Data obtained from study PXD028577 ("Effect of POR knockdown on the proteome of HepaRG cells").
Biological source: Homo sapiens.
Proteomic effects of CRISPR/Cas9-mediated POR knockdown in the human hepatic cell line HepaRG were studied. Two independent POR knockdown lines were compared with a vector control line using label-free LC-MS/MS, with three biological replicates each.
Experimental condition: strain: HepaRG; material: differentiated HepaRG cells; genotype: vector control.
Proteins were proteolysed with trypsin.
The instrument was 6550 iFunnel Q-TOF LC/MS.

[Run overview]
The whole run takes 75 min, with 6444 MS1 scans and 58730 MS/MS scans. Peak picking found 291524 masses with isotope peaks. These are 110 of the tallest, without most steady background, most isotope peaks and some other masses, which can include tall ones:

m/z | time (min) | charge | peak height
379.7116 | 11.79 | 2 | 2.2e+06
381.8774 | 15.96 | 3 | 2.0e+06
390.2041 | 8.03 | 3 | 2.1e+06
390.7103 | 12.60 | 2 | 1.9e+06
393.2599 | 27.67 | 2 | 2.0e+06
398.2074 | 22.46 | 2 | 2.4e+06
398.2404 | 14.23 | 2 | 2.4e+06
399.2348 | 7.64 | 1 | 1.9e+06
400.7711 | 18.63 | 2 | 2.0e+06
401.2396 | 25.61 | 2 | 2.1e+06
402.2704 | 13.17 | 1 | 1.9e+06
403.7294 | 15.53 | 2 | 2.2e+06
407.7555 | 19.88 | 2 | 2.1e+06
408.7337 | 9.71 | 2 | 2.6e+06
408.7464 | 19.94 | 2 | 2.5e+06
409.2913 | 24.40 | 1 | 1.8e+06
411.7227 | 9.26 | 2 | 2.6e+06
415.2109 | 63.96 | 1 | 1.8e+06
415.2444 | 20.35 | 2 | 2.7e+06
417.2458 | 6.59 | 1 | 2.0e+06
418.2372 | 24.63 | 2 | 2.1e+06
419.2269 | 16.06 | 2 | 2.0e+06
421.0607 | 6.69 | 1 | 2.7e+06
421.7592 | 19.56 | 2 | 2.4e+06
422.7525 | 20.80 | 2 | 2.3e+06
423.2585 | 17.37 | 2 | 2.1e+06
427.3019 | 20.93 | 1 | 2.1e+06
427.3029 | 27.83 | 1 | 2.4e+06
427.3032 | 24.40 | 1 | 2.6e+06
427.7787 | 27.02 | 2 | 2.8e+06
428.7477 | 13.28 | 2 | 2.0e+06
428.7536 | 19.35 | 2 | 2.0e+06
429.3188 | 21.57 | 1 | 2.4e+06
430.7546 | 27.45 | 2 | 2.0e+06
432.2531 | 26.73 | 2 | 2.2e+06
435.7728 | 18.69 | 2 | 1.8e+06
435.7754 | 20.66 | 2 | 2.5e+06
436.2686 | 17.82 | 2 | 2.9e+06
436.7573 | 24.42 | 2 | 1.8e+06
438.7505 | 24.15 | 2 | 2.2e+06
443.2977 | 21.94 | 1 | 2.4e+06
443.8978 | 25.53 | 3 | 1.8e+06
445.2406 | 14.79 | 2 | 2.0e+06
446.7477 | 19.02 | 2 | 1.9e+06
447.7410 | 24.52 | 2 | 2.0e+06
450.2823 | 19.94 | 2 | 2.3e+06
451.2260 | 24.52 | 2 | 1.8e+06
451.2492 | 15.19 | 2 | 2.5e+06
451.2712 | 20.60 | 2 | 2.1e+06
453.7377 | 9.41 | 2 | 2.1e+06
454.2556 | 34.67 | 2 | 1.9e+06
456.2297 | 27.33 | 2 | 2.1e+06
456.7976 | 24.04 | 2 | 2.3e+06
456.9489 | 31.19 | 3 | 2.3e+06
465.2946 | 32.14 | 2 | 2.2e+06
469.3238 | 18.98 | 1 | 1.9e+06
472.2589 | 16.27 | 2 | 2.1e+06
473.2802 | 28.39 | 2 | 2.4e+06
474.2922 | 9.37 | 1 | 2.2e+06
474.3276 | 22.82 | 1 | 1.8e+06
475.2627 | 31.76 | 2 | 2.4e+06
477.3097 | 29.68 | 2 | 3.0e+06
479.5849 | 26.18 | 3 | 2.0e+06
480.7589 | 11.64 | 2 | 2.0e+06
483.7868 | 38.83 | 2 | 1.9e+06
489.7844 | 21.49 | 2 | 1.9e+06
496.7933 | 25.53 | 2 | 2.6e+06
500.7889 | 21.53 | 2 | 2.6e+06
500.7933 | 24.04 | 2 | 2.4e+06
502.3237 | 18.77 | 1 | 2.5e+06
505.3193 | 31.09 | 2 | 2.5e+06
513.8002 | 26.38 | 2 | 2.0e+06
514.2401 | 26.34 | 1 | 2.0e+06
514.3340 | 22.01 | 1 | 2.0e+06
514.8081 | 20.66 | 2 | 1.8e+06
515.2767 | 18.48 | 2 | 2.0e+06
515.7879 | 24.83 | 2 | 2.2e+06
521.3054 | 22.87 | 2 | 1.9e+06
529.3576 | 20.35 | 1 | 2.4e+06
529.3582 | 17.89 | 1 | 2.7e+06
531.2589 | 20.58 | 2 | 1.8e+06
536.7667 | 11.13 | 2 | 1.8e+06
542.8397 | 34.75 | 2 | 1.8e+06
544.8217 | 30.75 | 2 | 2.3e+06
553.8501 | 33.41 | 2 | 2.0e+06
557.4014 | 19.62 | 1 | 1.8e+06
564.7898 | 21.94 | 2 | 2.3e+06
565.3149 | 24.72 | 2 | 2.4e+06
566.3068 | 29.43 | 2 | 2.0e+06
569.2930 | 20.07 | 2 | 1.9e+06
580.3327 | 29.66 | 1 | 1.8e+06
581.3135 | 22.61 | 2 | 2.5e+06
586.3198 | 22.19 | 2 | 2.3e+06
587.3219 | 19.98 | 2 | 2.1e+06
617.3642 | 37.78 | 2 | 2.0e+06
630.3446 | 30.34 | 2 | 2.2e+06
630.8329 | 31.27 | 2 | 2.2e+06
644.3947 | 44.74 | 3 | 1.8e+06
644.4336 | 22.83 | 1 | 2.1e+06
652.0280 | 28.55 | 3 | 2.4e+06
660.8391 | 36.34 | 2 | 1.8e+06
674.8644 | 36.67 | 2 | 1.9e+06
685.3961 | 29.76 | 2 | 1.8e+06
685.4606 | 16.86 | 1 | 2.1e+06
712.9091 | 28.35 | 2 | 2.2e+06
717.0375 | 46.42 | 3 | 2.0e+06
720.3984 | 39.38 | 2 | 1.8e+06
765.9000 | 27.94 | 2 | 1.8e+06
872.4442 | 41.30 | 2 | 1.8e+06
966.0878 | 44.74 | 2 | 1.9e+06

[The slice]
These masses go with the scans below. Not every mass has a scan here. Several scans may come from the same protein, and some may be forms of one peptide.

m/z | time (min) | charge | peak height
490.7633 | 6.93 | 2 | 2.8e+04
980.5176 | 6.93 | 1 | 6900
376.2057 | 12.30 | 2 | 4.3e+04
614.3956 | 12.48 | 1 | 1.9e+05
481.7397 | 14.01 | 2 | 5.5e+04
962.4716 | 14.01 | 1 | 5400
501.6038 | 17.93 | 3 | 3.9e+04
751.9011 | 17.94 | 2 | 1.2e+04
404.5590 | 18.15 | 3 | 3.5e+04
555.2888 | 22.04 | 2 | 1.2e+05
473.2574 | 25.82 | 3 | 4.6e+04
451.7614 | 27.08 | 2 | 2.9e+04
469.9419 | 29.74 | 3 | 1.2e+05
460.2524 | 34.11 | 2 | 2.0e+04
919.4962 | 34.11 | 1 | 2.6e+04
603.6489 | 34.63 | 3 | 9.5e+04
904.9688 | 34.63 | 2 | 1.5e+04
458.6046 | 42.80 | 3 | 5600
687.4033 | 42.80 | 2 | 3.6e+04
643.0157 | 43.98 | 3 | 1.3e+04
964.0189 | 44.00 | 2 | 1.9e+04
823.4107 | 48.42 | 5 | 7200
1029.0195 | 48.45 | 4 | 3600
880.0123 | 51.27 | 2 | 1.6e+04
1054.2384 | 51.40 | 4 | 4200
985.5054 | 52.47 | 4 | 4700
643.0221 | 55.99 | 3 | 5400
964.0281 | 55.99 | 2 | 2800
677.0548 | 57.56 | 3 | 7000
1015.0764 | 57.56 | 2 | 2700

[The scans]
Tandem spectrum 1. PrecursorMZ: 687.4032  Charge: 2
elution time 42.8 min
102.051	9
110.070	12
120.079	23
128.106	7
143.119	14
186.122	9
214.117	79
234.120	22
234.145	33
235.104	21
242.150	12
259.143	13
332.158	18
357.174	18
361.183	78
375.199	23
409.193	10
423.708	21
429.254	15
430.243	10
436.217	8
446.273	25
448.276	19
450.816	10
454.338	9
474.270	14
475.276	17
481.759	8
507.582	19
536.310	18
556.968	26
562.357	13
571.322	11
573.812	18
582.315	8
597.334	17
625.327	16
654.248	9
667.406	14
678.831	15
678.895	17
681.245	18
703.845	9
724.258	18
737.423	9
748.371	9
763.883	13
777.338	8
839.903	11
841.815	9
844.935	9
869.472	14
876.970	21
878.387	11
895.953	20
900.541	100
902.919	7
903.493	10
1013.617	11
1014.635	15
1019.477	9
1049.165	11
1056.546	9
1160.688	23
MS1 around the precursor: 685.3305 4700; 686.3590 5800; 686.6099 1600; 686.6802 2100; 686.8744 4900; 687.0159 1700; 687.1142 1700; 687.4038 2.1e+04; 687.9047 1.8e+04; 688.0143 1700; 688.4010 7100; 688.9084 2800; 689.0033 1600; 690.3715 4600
Peptide matches:
#1 VNFLPEIITLSK	99%
Protein: Cytoplasmic dynein 1 heavy chain 1 (DYNC1H1, Q14204)
What each peak is: 120.079 [immonium F], 186.122 [a2], 214.117 [b2], 234.145 [y2], 361.183 [b3], 375.199 [internal NFL], 446.273 [a4], 448.276 [y4], 474.270 [b4], 571.322 [b5], 678.895 [p-NH3++], 900.541 [y8], 1013.617 [y9], 1160.688 [y10]

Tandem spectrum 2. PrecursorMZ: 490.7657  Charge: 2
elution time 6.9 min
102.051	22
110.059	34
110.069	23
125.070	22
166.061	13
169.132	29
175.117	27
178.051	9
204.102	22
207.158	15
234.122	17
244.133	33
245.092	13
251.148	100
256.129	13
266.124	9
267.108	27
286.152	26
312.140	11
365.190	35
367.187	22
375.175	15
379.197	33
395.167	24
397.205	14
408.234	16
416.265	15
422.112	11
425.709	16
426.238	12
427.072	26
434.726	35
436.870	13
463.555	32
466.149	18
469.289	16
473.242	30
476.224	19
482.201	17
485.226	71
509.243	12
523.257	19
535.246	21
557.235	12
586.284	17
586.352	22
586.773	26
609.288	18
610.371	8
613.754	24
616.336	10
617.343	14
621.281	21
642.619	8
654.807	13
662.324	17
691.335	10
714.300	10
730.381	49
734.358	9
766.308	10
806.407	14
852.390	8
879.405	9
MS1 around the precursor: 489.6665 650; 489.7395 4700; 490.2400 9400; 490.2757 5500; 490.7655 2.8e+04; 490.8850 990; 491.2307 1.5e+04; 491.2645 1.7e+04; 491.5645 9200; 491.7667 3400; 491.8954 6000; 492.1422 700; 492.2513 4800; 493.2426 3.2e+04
Peptide matches:
#1 IHNAELQR	99%
Protein: Aspartate--tRNA ligase, mitochondrial (DARS2, Q6PI48)
What each peak is: 110.069 [immonium H], 175.117 [y1], 251.148 [b2], 286.152 [y2-NH3], 365.190 [b3], 425.709 [y7-NH3++], 616.336 [y5], 730.381 [y6], 806.407 [b7]

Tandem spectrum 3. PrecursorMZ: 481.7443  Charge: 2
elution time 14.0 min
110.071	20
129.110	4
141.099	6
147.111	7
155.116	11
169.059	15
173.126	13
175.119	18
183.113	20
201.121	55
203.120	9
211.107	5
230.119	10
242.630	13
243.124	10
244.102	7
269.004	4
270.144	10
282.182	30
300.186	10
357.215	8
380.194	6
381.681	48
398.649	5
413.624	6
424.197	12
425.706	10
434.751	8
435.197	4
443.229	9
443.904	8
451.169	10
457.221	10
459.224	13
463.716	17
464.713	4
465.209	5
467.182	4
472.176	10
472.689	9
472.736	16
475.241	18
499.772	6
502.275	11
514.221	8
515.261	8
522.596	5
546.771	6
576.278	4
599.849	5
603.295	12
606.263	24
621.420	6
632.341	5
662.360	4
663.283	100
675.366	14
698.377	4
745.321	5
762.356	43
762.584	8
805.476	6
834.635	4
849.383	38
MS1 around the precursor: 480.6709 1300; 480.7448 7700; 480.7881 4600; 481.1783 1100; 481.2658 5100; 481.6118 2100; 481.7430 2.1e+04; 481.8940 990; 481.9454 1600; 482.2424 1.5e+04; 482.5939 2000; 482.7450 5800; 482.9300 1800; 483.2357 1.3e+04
Peptide matches:
#1 ISVGGNMER	90%
Protein: UDP-glucuronosyltransferase 2A3 (UGT2A3, Q6UWM9)
What each peak is: 173.126 [a2], 175.119 [y1], 183.113 [b2-H2O], 201.121 [b2], 282.182 [b3-H2O], 300.186 [b3], 357.215 [b4], 381.681 [y7++], 435.197 [y3], 472.736 [p-H2O++], 606.263 [y5], 663.283 [y6], 745.321 [y7-NH3], 762.356 [y7], 849.383 [y8]

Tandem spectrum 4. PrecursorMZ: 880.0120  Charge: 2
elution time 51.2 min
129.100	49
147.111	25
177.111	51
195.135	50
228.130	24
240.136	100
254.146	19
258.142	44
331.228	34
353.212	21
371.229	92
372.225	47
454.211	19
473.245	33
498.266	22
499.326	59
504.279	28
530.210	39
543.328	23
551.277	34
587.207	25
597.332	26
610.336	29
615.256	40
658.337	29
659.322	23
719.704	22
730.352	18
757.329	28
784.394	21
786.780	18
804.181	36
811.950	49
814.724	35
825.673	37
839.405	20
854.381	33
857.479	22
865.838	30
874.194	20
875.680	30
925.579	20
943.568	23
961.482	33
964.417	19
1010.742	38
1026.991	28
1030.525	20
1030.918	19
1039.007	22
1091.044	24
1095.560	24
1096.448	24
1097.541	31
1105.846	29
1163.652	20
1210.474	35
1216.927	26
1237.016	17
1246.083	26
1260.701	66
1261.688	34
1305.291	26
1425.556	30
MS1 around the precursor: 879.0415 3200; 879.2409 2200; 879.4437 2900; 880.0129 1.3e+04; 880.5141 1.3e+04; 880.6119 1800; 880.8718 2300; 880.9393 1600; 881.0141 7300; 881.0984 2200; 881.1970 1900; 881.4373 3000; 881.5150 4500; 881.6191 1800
Peptide matches:
#1 GSLLKPGGFLVIMDALK	80%
Protein: Nicotinamide N-methyltransferase (NNMT, P40261), if the peptide is right
What each peak is: 147.111 [y1], 240.136 [b3-H2O], 258.142 [b3], 331.228 [y3], 353.212 [b4-H2O], 371.229 [b4], 499.326 [b5], 857.479 [b9], 1163.652 [y11], 1260.701 [y12]

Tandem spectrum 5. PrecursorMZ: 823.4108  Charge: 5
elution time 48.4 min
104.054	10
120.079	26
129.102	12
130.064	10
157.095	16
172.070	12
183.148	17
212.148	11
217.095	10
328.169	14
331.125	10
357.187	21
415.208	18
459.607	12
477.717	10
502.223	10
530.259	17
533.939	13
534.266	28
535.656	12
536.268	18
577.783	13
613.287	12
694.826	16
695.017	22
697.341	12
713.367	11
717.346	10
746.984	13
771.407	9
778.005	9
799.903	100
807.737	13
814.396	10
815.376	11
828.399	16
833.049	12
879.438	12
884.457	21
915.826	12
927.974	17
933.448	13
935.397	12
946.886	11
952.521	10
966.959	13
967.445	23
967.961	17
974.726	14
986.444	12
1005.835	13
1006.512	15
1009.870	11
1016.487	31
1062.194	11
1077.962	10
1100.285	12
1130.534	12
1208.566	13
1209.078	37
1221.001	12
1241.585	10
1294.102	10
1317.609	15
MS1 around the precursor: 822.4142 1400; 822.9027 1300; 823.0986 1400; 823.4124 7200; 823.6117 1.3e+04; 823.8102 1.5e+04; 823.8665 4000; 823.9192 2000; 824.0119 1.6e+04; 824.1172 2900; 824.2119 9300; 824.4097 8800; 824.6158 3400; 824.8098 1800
Peptide matches:
#1 AFITHGGMNGIYEAIYHGVPMVGVPIFGDQLDNIAHMK	90%
Protein: UDP-glucuronosyltransferase 2A3 (UGT2A3, Q6UWM9)
What each peak is: 104.054 [immonium M], 120.079 [immonium F], 129.102 [y1-H2O], 328.169 [internal VPM], 357.187 [y6++], 415.208 [y3], 530.259 [internal PIFGD], 694.826 [y12++], 713.367 [y6], 799.903 [y14++], 815.376 [b8], 828.399 [y7], 884.457 [y24+++], 966.959 [b18++], 986.444 [b10], 1016.487 [b19++], 1062.194 [y29+++], 1130.534 [b21++], 1208.566 [b23++], 1241.585 [y11]

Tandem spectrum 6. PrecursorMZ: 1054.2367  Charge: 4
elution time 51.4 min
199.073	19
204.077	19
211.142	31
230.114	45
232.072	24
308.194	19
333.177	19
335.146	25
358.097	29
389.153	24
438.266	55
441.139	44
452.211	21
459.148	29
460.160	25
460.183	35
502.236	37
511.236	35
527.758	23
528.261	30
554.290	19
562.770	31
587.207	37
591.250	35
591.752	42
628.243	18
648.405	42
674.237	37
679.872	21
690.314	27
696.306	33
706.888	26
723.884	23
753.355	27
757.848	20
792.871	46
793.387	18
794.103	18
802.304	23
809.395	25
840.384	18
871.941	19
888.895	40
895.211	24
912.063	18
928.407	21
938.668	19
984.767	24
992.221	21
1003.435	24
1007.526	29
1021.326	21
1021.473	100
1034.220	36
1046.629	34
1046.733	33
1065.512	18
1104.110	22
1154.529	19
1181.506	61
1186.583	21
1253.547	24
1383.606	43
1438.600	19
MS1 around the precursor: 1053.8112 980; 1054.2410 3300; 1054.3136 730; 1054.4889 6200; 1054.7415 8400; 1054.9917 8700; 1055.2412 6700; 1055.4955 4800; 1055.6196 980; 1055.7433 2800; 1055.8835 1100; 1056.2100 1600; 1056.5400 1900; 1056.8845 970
Peptide matches:
#1 C[Pyro-carbamidomethyl]DVTQSQPLGAVPLPPADC[Carbamidomethyl]VLSTLC[Carbamidomethyl]LDAAC[Carbamidomethyl]PDLPTYC[Carbamidomethyl]R	40%
Protein: Nicotinamide N-methyltransferase (NNMT, P40261), if the peptide is right
What each peak is: 308.194 [internal PLP], 335.146 [y2], 358.097 [b3], 438.266 [internal PLGAV], 441.139 [b4-H2O], 459.148 [b4], 460.183 [internal C[Carbamidomethyl]LDA], 502.236 [y8-H2O++], 511.236 [y8++], 587.207 [b5], 591.250 [y9++], 591.752 [y9++ iso1], 674.237 [b6], 696.306 [y5], 802.304 [b7], 809.395 [y6], 1021.473 [y8], 1181.506 [y9], 1438.600 [y12]

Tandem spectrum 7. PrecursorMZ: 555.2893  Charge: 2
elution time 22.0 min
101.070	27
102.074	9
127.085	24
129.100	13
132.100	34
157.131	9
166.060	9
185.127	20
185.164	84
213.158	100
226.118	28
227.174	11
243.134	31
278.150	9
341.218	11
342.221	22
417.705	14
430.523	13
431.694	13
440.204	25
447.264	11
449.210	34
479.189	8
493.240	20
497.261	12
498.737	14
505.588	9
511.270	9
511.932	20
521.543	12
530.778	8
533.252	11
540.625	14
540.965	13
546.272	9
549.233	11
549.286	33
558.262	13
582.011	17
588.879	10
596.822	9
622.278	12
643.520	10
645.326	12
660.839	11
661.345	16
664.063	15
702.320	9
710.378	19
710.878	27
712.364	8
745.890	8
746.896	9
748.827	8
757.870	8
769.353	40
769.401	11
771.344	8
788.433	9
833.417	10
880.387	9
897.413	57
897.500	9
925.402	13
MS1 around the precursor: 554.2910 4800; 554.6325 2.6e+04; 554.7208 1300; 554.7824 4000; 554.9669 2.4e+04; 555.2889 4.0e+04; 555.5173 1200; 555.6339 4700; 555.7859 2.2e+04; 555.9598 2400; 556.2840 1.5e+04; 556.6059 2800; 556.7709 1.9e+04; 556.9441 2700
Peptide matches:
#1 LVQFETNMK	90%
Protein: Mitochondrial amidoxime reducing component 2 (MTARC2, Q969Z3)
What each peak is: 101.070 [immonium Q], 129.100 [y1-H2O], 185.164 [a2], 213.158 [b2], 278.150 [y2], 341.218 [b3], 440.204 [y7-H2O++], 449.210 [y7++], 493.240 [y4], 498.737 [y8++], 546.272 [p-H2O++], 622.278 [y5], 769.353 [y6], 880.387 [y7-NH3], 897.413 [y7]

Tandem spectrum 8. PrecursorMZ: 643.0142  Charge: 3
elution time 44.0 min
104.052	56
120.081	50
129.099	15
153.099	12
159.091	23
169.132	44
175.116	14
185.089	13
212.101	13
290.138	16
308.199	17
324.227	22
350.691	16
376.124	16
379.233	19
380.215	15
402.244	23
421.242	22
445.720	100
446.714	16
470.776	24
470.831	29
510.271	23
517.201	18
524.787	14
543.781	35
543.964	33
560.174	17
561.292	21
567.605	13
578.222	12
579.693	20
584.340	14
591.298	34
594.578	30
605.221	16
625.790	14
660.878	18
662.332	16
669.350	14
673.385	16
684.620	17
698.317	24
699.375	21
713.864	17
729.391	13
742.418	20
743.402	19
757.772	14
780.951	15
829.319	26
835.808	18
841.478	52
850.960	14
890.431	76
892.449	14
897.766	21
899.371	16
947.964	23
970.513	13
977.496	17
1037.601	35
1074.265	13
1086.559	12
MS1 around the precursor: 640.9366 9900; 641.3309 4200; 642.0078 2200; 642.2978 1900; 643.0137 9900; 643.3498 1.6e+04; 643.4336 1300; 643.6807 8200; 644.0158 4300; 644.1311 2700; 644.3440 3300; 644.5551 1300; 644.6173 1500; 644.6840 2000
Peptide matches:
#1 LPAPLSYVPVPMTGLTDR	90%
Protein: UDP-glucuronosyltransferase 2A3 (UGT2A3, Q6UWM9)
What each peak is: 104.052 [immonium M], 175.116 [y1], 379.233 [b4], 445.720 [y8++], 543.781 [y10++], 561.292 [y5], 662.332 [y6], 742.418 [b7], 841.478 [b8], 890.431 [y8], 1037.601 [b10], 1086.559 [y10]

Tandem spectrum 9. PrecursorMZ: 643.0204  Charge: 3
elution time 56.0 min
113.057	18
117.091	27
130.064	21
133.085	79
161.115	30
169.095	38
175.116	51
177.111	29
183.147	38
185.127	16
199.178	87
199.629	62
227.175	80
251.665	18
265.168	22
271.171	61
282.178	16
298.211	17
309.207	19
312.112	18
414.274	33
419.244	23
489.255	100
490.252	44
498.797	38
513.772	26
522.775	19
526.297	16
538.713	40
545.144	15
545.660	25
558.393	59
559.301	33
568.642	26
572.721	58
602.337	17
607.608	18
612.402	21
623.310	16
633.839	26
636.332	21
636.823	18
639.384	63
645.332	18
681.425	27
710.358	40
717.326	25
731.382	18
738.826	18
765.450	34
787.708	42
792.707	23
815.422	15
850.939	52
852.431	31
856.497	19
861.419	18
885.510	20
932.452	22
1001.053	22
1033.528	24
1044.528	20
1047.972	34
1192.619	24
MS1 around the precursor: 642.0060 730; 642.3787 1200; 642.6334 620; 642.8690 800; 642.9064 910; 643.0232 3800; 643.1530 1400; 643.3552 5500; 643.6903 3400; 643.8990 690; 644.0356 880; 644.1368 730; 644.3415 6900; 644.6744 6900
Peptide matches:
#1 LLAPLMPFLAEELWQR	99%
Protein: Valine--tRNA ligase, mitochondrial (VARS2, Q5ST30)
What each peak is: 175.116 [y1], 199.178 [a2], 227.175 [b2], 282.178 [internal LAP], 298.211 [b3], 489.255 [y3], 513.772 [y8-H2O++], 522.775 [y8++], 602.337 [y4], 636.332 [y10-NH3++], 639.384 [b6], 710.358 [y11++], 731.382 [y5], 815.422 [y13++], 850.939 [y14++], 1044.528 [y8]

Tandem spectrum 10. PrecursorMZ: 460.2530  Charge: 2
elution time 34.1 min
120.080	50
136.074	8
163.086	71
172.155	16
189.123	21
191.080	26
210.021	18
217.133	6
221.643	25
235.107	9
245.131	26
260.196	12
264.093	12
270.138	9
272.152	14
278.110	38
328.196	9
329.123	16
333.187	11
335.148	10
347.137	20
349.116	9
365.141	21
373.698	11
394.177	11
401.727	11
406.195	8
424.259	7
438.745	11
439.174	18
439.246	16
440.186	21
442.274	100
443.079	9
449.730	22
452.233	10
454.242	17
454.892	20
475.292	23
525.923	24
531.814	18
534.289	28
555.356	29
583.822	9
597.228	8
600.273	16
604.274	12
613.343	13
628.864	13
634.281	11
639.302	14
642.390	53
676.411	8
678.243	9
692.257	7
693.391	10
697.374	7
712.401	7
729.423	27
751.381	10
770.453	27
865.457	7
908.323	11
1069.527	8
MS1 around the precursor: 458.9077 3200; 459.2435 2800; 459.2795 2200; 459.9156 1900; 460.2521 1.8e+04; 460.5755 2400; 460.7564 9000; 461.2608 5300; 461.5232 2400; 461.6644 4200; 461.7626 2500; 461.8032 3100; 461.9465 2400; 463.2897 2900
Peptide matches:
#1 [Carbamyl]-FSSLPLGR	90%
Protein: Nicotinamide N-methyltransferase (NNMT, P40261)
What each peak is: 120.080 [immonium F], 163.086 [a1], 191.080 [b1], 221.643 [y4++], 278.110 [b2], 328.196 [y3-NH3], 347.137 [b3-H2O], 365.141 [b3], 442.274 [y4], 555.356 [y5], 642.390 [y6], 712.401 [y7-NH3], 729.423 [y7]

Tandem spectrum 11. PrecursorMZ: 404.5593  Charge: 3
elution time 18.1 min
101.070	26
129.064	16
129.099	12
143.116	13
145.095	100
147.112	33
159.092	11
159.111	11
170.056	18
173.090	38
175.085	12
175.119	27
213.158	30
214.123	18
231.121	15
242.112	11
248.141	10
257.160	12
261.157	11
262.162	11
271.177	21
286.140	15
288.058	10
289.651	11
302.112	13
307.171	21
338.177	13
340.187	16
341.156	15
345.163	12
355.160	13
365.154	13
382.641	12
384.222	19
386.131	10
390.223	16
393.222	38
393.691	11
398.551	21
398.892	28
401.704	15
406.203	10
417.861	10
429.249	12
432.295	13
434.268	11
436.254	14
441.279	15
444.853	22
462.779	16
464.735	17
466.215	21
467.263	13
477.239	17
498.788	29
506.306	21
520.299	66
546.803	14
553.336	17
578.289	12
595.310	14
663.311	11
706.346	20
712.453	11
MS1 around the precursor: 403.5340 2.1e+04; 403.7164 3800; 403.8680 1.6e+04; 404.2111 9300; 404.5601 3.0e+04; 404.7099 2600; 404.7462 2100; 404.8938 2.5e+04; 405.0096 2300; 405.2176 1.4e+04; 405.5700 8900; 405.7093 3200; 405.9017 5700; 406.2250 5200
Peptide matches: no confident match

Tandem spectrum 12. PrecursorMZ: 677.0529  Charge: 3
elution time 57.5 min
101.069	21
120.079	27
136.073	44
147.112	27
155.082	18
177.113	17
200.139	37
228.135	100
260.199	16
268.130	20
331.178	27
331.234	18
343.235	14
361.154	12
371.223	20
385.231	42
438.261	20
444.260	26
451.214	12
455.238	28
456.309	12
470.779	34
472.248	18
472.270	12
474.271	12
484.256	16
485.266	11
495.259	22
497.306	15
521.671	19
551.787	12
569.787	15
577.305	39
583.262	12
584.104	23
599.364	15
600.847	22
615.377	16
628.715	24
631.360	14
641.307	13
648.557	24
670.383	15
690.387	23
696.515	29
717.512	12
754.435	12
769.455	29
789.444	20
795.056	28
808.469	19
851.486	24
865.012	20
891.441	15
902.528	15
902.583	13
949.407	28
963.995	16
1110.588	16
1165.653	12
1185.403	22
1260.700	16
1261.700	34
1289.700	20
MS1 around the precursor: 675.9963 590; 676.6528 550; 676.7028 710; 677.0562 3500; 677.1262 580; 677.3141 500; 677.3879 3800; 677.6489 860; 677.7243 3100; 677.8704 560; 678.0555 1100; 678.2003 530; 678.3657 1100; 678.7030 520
Peptide matches:
#1 NLGSLLK[Carbamyl]PGGFLVIMDALK	90%
Protein: Nicotinamide N-methyltransferase (NNMT, P40261)
What each peak is: 120.079 [immonium F], 147.112 [y1], 200.139 [a2], 228.135 [b2], 260.199 [y2], 268.130 [b3-NH3], 331.234 [y3], 385.231 [b7++], 485.266 [b5], 577.305 [y5], 670.383 [b13++], 690.387 [y6], 769.455 [b7], 789.444 [y7], 902.528 [y8], 1110.588 [b11-NH3], 1260.700 [y12]

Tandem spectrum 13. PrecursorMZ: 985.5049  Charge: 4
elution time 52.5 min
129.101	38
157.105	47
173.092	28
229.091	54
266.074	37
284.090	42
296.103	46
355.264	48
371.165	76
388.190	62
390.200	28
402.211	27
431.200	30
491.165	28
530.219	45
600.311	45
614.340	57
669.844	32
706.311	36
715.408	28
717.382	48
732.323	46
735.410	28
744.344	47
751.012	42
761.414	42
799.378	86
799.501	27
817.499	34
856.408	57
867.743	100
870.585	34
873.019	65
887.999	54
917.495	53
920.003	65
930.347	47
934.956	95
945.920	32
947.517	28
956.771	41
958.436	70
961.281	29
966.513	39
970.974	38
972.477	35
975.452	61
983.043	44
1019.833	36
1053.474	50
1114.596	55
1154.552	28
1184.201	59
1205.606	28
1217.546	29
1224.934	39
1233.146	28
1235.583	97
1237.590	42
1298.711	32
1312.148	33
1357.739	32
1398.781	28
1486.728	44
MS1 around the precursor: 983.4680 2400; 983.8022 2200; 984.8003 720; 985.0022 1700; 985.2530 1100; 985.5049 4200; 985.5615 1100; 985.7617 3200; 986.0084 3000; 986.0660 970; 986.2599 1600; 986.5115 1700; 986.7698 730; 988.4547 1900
Peptide matches:
#1 KLLPTLDQNFQVAYPDYC[Carbamidomethyl]PLLIMTDASLVDLNTR with an M+1 precursor	55%
Protein: Mitochondrial amidoxime reducing component 2 (MTARC2, Q969Z3), if the peptide is right
What each peak is: 157.105 [y1-H2O], 355.264 [b3], 390.200 [y3], 600.311 [y5-H2O], 717.382 [y6], 917.495 [y8], 966.513 [y17++], 1235.583 [y21++], 1298.711 [b11], 1312.148 [y23-NH3++]

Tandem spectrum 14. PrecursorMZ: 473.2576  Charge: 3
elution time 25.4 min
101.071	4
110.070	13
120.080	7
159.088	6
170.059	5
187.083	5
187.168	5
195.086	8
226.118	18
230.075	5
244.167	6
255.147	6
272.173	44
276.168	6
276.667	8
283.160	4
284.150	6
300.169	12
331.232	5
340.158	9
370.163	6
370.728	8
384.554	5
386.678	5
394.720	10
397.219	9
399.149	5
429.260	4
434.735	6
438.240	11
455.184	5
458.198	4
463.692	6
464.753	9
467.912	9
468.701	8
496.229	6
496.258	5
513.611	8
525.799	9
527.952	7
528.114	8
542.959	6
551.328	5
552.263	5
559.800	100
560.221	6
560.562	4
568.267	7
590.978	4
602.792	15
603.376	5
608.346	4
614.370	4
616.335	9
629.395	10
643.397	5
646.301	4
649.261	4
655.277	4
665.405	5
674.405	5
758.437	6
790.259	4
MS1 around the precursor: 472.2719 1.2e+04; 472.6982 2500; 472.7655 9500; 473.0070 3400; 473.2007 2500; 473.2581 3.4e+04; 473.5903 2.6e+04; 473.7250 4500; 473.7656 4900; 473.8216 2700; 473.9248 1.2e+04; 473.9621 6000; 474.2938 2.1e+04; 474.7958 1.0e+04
Peptide matches:
#1 WIPQNDLLGHPK	85%
#2 WLPQNDLLGHPK	10%
I/L variants: identical fragment masses.
Protein: UDP-glucuronosyltransferase 2A3 (UGT2A3, Q6UWM9) (or a close relative)
What each peak is under the best match: 101.071 [immonium Q], 110.070 [immonium H], 244.167 [y2], 272.173 [a2], 276.168 [y5++], 300.169 [b2], 340.158 [internal PQN], 397.219 [b3], 438.240 [y4], 455.184 [internal PQND], 551.328 [y5], 559.800 [y10++], 568.267 [internal PQNDL], 616.335 [y11++]

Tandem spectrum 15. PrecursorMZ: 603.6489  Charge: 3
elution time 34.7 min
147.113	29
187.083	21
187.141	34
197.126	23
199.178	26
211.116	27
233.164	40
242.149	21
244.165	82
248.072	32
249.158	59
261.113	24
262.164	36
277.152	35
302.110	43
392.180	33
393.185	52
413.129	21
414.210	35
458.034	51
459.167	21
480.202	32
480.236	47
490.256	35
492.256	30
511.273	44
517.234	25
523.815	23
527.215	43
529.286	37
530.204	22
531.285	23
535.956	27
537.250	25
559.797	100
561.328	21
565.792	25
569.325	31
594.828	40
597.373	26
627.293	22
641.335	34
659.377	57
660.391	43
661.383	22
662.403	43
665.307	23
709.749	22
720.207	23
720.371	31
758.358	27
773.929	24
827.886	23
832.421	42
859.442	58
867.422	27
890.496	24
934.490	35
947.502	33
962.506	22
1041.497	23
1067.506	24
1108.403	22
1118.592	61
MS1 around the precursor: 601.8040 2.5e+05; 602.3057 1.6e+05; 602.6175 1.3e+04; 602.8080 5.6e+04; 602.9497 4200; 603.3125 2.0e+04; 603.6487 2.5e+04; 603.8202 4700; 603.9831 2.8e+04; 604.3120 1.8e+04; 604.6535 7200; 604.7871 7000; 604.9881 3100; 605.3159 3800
Peptide matches:
#1 LYDWIPQNDLLGHPK	90%
Protein: UDP-glucuronosyltransferase 2A3 (UGT2A3, Q6UWM9)
What each peak is: 147.113 [y1], 211.116 [y4-NH3++], 244.165 [y2], 249.158 [a2], 277.152 [b2], 392.180 [b3], 511.273 [y9++], 559.797 [y10++], 1118.592 [y10]

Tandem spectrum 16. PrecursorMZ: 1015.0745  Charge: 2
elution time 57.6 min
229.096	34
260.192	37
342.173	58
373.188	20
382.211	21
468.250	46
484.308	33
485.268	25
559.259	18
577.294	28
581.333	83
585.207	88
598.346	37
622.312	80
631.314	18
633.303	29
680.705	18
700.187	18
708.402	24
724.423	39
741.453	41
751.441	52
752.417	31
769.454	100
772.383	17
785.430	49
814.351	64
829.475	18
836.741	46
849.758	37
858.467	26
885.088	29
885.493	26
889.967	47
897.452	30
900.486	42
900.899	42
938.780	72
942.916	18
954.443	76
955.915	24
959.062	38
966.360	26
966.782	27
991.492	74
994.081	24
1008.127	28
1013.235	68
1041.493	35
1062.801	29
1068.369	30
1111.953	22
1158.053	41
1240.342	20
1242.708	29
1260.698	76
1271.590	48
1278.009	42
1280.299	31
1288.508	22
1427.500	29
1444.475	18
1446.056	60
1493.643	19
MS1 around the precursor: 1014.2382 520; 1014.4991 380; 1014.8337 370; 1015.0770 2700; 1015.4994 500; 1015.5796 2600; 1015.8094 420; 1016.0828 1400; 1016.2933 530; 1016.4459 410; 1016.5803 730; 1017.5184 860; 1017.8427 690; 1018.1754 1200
The same neutral mass and time as scan 12, whose b5, b7, y2, y5 and y12 recur. So it is probably the same peptide, although on its own this scan gives no match.
Peptide matches: unidentified

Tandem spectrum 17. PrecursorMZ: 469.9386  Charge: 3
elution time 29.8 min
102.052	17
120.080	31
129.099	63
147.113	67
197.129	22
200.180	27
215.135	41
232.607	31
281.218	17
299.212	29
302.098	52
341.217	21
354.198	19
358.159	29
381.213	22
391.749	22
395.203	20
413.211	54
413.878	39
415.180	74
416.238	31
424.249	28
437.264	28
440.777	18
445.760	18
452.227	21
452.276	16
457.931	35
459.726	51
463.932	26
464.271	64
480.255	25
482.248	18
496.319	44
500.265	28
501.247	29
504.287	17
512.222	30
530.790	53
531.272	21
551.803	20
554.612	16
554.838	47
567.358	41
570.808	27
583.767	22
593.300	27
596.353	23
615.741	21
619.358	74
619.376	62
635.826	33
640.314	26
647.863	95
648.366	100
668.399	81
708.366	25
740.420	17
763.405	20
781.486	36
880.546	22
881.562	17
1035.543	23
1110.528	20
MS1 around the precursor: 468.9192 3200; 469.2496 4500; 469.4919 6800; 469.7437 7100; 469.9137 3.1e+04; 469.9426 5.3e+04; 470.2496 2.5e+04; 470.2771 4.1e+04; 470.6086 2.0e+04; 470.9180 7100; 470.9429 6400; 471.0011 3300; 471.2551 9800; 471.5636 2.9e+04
Peptide matches:
#1 LGEDIVITAHVLK	90%
Protein: Acyl-coenzyme A thioesterase 13 (ACOT13, Q9NPJ3)
What each peak is: 147.113 [y1], 302.098 [internal GED], 358.159 [internal EDI], 415.180 [b4], 440.777 [y8++], 463.932 [p-H2O+++], 464.271 [p-NH3+++], 496.319 [y4], 554.838 [y10++], 567.358 [y5], 619.358 [y11++], 647.863 [y12++], 648.366 [y12++ iso1], 668.399 [y6], 740.420 [b7], 781.486 [y7], 880.546 [y8]

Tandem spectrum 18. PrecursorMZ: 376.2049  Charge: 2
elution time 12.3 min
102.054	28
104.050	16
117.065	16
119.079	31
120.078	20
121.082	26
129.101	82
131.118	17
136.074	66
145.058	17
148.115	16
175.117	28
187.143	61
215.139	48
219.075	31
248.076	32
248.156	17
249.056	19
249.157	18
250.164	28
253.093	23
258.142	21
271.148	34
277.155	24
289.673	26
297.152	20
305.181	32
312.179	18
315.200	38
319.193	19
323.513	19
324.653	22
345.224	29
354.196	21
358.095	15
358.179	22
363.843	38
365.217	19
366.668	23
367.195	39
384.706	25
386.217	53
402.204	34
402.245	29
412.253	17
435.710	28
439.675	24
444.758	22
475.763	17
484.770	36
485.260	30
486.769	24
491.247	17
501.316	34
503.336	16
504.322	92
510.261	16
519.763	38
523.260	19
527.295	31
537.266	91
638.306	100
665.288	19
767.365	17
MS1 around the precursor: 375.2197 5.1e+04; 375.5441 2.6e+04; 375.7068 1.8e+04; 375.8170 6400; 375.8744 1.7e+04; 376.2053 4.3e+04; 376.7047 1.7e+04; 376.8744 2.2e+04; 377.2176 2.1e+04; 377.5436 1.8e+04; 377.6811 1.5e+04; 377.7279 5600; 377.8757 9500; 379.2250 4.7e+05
Peptide matches:
#1 ITGDAFK	30%
Protein: Far upstream element-binding protein 3 (FUBP3, Q96I24), if the peptide is right
What each peak is: 120.078 [immonium F], 129.101 [y1-H2O], 187.143 [a2], 215.139 [b2], 277.155 [y2-NH3], 365.217 [y3], 367.195 [p-H2O++], 537.266 [y5], 638.306 [y6]

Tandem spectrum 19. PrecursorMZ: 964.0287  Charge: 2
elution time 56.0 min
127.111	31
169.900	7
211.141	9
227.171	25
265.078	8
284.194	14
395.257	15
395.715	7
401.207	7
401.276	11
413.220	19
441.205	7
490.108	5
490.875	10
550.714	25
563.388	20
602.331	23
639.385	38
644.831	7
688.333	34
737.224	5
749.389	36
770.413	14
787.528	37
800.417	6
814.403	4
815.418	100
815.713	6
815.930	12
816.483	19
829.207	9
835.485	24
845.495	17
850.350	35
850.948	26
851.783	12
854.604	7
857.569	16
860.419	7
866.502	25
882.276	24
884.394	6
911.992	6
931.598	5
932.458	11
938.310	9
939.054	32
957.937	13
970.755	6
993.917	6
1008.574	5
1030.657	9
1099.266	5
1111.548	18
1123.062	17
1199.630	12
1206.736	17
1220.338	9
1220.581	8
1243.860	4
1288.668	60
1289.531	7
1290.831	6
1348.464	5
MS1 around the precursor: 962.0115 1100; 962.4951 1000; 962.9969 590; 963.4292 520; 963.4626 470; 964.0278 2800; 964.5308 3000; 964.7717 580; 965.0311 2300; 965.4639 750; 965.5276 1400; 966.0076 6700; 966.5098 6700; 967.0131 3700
The same neutral mass as scan 9, at another charge and at about the same time. Recurring here: that scan's b2, b6, y4, y13++ and y14++.
Peptide matches:
#1 LLAPLMPFLAEELWQR	90%
Protein: Valine--tRNA ligase, mitochondrial (VARS2, Q5ST30)
What each peak is: 227.171 [b2], 395.257 [b4], 413.220 [internal APLM], 602.331 [y4], 639.385 [b6], 644.831 [y10++], 815.418 [y13++], 850.948 [y14++], 860.419 [y6], 1288.668 [y10]

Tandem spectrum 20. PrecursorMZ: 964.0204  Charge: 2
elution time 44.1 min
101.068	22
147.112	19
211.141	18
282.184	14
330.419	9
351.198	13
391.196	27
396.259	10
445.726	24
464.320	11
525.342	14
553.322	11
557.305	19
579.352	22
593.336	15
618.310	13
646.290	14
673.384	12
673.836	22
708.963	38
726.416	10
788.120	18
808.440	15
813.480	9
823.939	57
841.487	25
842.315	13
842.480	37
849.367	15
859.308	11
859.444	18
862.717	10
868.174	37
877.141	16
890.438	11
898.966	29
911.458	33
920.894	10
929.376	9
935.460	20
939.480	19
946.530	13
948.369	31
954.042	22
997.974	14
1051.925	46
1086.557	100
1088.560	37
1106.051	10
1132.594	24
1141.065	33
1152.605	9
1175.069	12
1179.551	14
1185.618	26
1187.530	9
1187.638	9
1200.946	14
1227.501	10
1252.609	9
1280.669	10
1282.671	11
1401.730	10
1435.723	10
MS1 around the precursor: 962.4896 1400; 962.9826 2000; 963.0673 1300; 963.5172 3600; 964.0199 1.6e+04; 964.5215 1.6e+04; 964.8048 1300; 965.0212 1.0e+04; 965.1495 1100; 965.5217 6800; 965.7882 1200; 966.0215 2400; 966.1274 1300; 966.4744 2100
Same neutral mass as scan 8, at another charge and at about the same time. Shared peaks include that scan's b8, y8 and y10.
Peptide matches:
#1 LPAPLSYVPVPMTGLTDR	90%
Protein: UDP-glucuronosyltransferase 2A3 (UGT2A3, Q6UWM9)
What each peak is: 211.141 [b2], 282.184 [b3], 391.196 [y3], 579.352 [b6], 813.480 [a8], 841.487 [b8], 890.438 [y8], 898.966 [y17-NH3++], 1086.557 [y10], 1185.618 [y11], 1435.723 [y13]

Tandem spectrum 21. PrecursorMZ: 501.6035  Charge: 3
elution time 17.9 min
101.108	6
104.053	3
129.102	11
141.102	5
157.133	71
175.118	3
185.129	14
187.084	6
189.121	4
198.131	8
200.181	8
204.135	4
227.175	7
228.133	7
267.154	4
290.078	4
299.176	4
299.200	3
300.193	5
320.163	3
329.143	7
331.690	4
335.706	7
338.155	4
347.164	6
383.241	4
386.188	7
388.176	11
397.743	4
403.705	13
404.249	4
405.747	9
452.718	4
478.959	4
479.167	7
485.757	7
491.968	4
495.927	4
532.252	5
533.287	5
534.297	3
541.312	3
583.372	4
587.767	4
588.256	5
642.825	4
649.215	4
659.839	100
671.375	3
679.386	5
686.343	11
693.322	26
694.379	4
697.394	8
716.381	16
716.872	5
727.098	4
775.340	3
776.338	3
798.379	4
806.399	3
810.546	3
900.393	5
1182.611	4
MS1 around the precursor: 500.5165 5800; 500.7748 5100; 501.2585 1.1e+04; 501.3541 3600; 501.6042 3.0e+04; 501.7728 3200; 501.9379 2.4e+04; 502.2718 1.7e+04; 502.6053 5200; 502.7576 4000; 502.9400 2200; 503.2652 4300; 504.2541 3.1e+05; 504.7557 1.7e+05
Peptide matches:
#1 ALGRPTTLC[Carbamidomethyl]ETVGK	99%
Protein: UDP-glucuronosyltransferase 2A3 (UGT2A3, Q6UWM9)
What each peak is: 101.108 [immonium K], 129.102 [y1-H2O], 157.133 [a2], 185.129 [b2], 204.135 [y2], 267.154 [y5++], 290.078 [internal C[Carbamidomethyl]E], 338.155 [y6-H2O++], 347.164 [y6++], 403.705 [y7++], 404.249 [y4], 405.747 [b8++], 485.757 [b9++], 495.927 [p-NH3+++], 533.287 [y5], 659.839 [y12++], 679.386 [b7-H2O], 693.322 [y6], 697.394 [b7], 716.381 [y13++], 806.399 [y7]

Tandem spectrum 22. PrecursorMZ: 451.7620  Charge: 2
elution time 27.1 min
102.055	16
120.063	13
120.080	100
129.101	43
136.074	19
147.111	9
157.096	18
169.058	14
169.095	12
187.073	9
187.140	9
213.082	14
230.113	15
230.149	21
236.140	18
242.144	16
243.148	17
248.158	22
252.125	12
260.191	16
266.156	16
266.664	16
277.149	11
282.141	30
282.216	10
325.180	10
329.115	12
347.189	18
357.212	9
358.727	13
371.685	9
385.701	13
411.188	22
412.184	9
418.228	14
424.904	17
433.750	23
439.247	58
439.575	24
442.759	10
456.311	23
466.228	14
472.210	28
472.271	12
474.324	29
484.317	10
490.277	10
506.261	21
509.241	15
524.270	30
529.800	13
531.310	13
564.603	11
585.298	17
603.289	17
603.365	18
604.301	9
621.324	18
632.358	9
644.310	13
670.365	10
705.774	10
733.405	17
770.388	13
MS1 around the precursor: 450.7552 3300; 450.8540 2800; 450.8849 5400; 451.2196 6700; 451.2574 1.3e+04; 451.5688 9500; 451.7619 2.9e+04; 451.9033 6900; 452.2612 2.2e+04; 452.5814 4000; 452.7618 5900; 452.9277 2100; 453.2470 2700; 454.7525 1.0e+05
Peptide matches:
#1 EGLELLKT	99%
Protein: Alpha-enolase (ENO1, P06733)
What each peak is: 102.055 [a1], 120.063 [y1], 169.058 [b2-H2O], 187.073 [b2], 230.149 [y2-H2O], 248.158 [y2], 282.141 [b3-H2O], 358.727 [y6++], 411.188 [b4-H2O], 442.759 [p-H2O++], 456.311 [y4-H2O], 474.324 [y4], 524.270 [b5-H2O], 603.365 [y5]

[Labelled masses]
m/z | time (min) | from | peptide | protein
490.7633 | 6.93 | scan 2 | IHNAELQR | DARS2
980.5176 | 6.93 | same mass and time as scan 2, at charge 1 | IHNAELQR | DARS2
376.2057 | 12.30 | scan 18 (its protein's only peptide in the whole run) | ITGDAFK (only a guess) | FUBP3, if the peptide is right (rests on one peptide)
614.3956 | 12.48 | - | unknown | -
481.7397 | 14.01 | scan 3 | ISVGGNMER | UGT2A3
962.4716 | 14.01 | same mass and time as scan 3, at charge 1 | ISVGGNMER | UGT2A3
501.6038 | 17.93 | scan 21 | ALGRPTTLC[Carbamidomethyl]ETVGK | UGT2A3
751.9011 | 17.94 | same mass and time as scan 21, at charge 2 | ALGRPTTLC[Carbamidomethyl]ETVGK | UGT2A3
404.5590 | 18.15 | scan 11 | unknown | -
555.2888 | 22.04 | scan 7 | LVQFETNMK | MTARC2
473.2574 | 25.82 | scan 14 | WIPQNDLLGHPK | UGT2A3 (or a close relative)
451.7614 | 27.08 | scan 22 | EGLELLKT | ENO1
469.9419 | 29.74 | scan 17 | LGEDIVITAHVLK | ACOT13
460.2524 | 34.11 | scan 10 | [Carbamyl]-FSSLPLGR | NNMT
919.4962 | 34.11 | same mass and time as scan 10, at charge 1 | [Carbamyl]-FSSLPLGR | NNMT
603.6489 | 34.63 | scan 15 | LYDWIPQNDLLGHPK | UGT2A3
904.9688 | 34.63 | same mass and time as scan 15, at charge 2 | LYDWIPQNDLLGHPK | UGT2A3
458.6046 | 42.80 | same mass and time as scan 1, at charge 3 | VNFLPEIITLSK | DYNC1H1
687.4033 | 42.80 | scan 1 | VNFLPEIITLSK | DYNC1H1
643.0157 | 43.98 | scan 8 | LPAPLSYVPVPMTGLTDR | UGT2A3
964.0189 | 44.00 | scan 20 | LPAPLSYVPVPMTGLTDR | UGT2A3
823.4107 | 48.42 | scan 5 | AFITHGGMNGIYEAIYHGVPMVGVPIFGDQLDNIAHMK | UGT2A3
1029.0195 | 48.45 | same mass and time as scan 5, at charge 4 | AFITHGGMNGIYEAIYHGVPMVGVPIFGDQLDNIAHMK | UGT2A3
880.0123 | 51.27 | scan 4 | GSLLKPGGFLVIMDALK (uncertain) | NNMT, if the peptide is right
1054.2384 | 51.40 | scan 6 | C[Pyro-carbamidomethyl]DVTQSQPLGAVPLPPADC[Carbamidomethyl]VLSTLC[Carbamidomethyl]LDAAC[Carbamidomethyl]PDLPTYC[Carbamidomethyl]R (only a guess) | NNMT, if the peptide is right
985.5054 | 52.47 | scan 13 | KLLPTLDQNFQVAYPDYC[Carbamidomethyl]PLLIMTDASLVDLNTR with an M+1 precursor (uncertain) | MTARC2, if the peptide is right
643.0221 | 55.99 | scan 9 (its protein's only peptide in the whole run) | LLAPLMPFLAEELWQR | VARS2 (rests on one peptide)
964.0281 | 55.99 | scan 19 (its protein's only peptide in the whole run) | LLAPLMPFLAEELWQR | VARS2 (rests on one peptide)
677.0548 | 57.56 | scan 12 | NLGSLLK[Carbamyl]PGGFLVIMDALK | NNMT
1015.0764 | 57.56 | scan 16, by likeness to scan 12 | NLGSLLK[Carbamyl]PGGFLVIMDALK | NNMT

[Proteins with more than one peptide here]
- Scans 3, 5, 8, 14, 15, 20 and 21: 6 peptides of UDP-glucuronosyltransferase 2A3 (UGT2A3, Q6UWM9). These scans cover residues 172-180, 185-202, 237-250, 351-365 and 368-405 of its 527 residues. 1 of the peptides could also come from a close relative.
- Scans 10 and 12: 2 peptides of Nicotinamide N-methyltransferase (NNMT, P40261). These scans cover residues 182-200 and 211-218 of its 264 residues. Scans 4 and 6 may belong here too.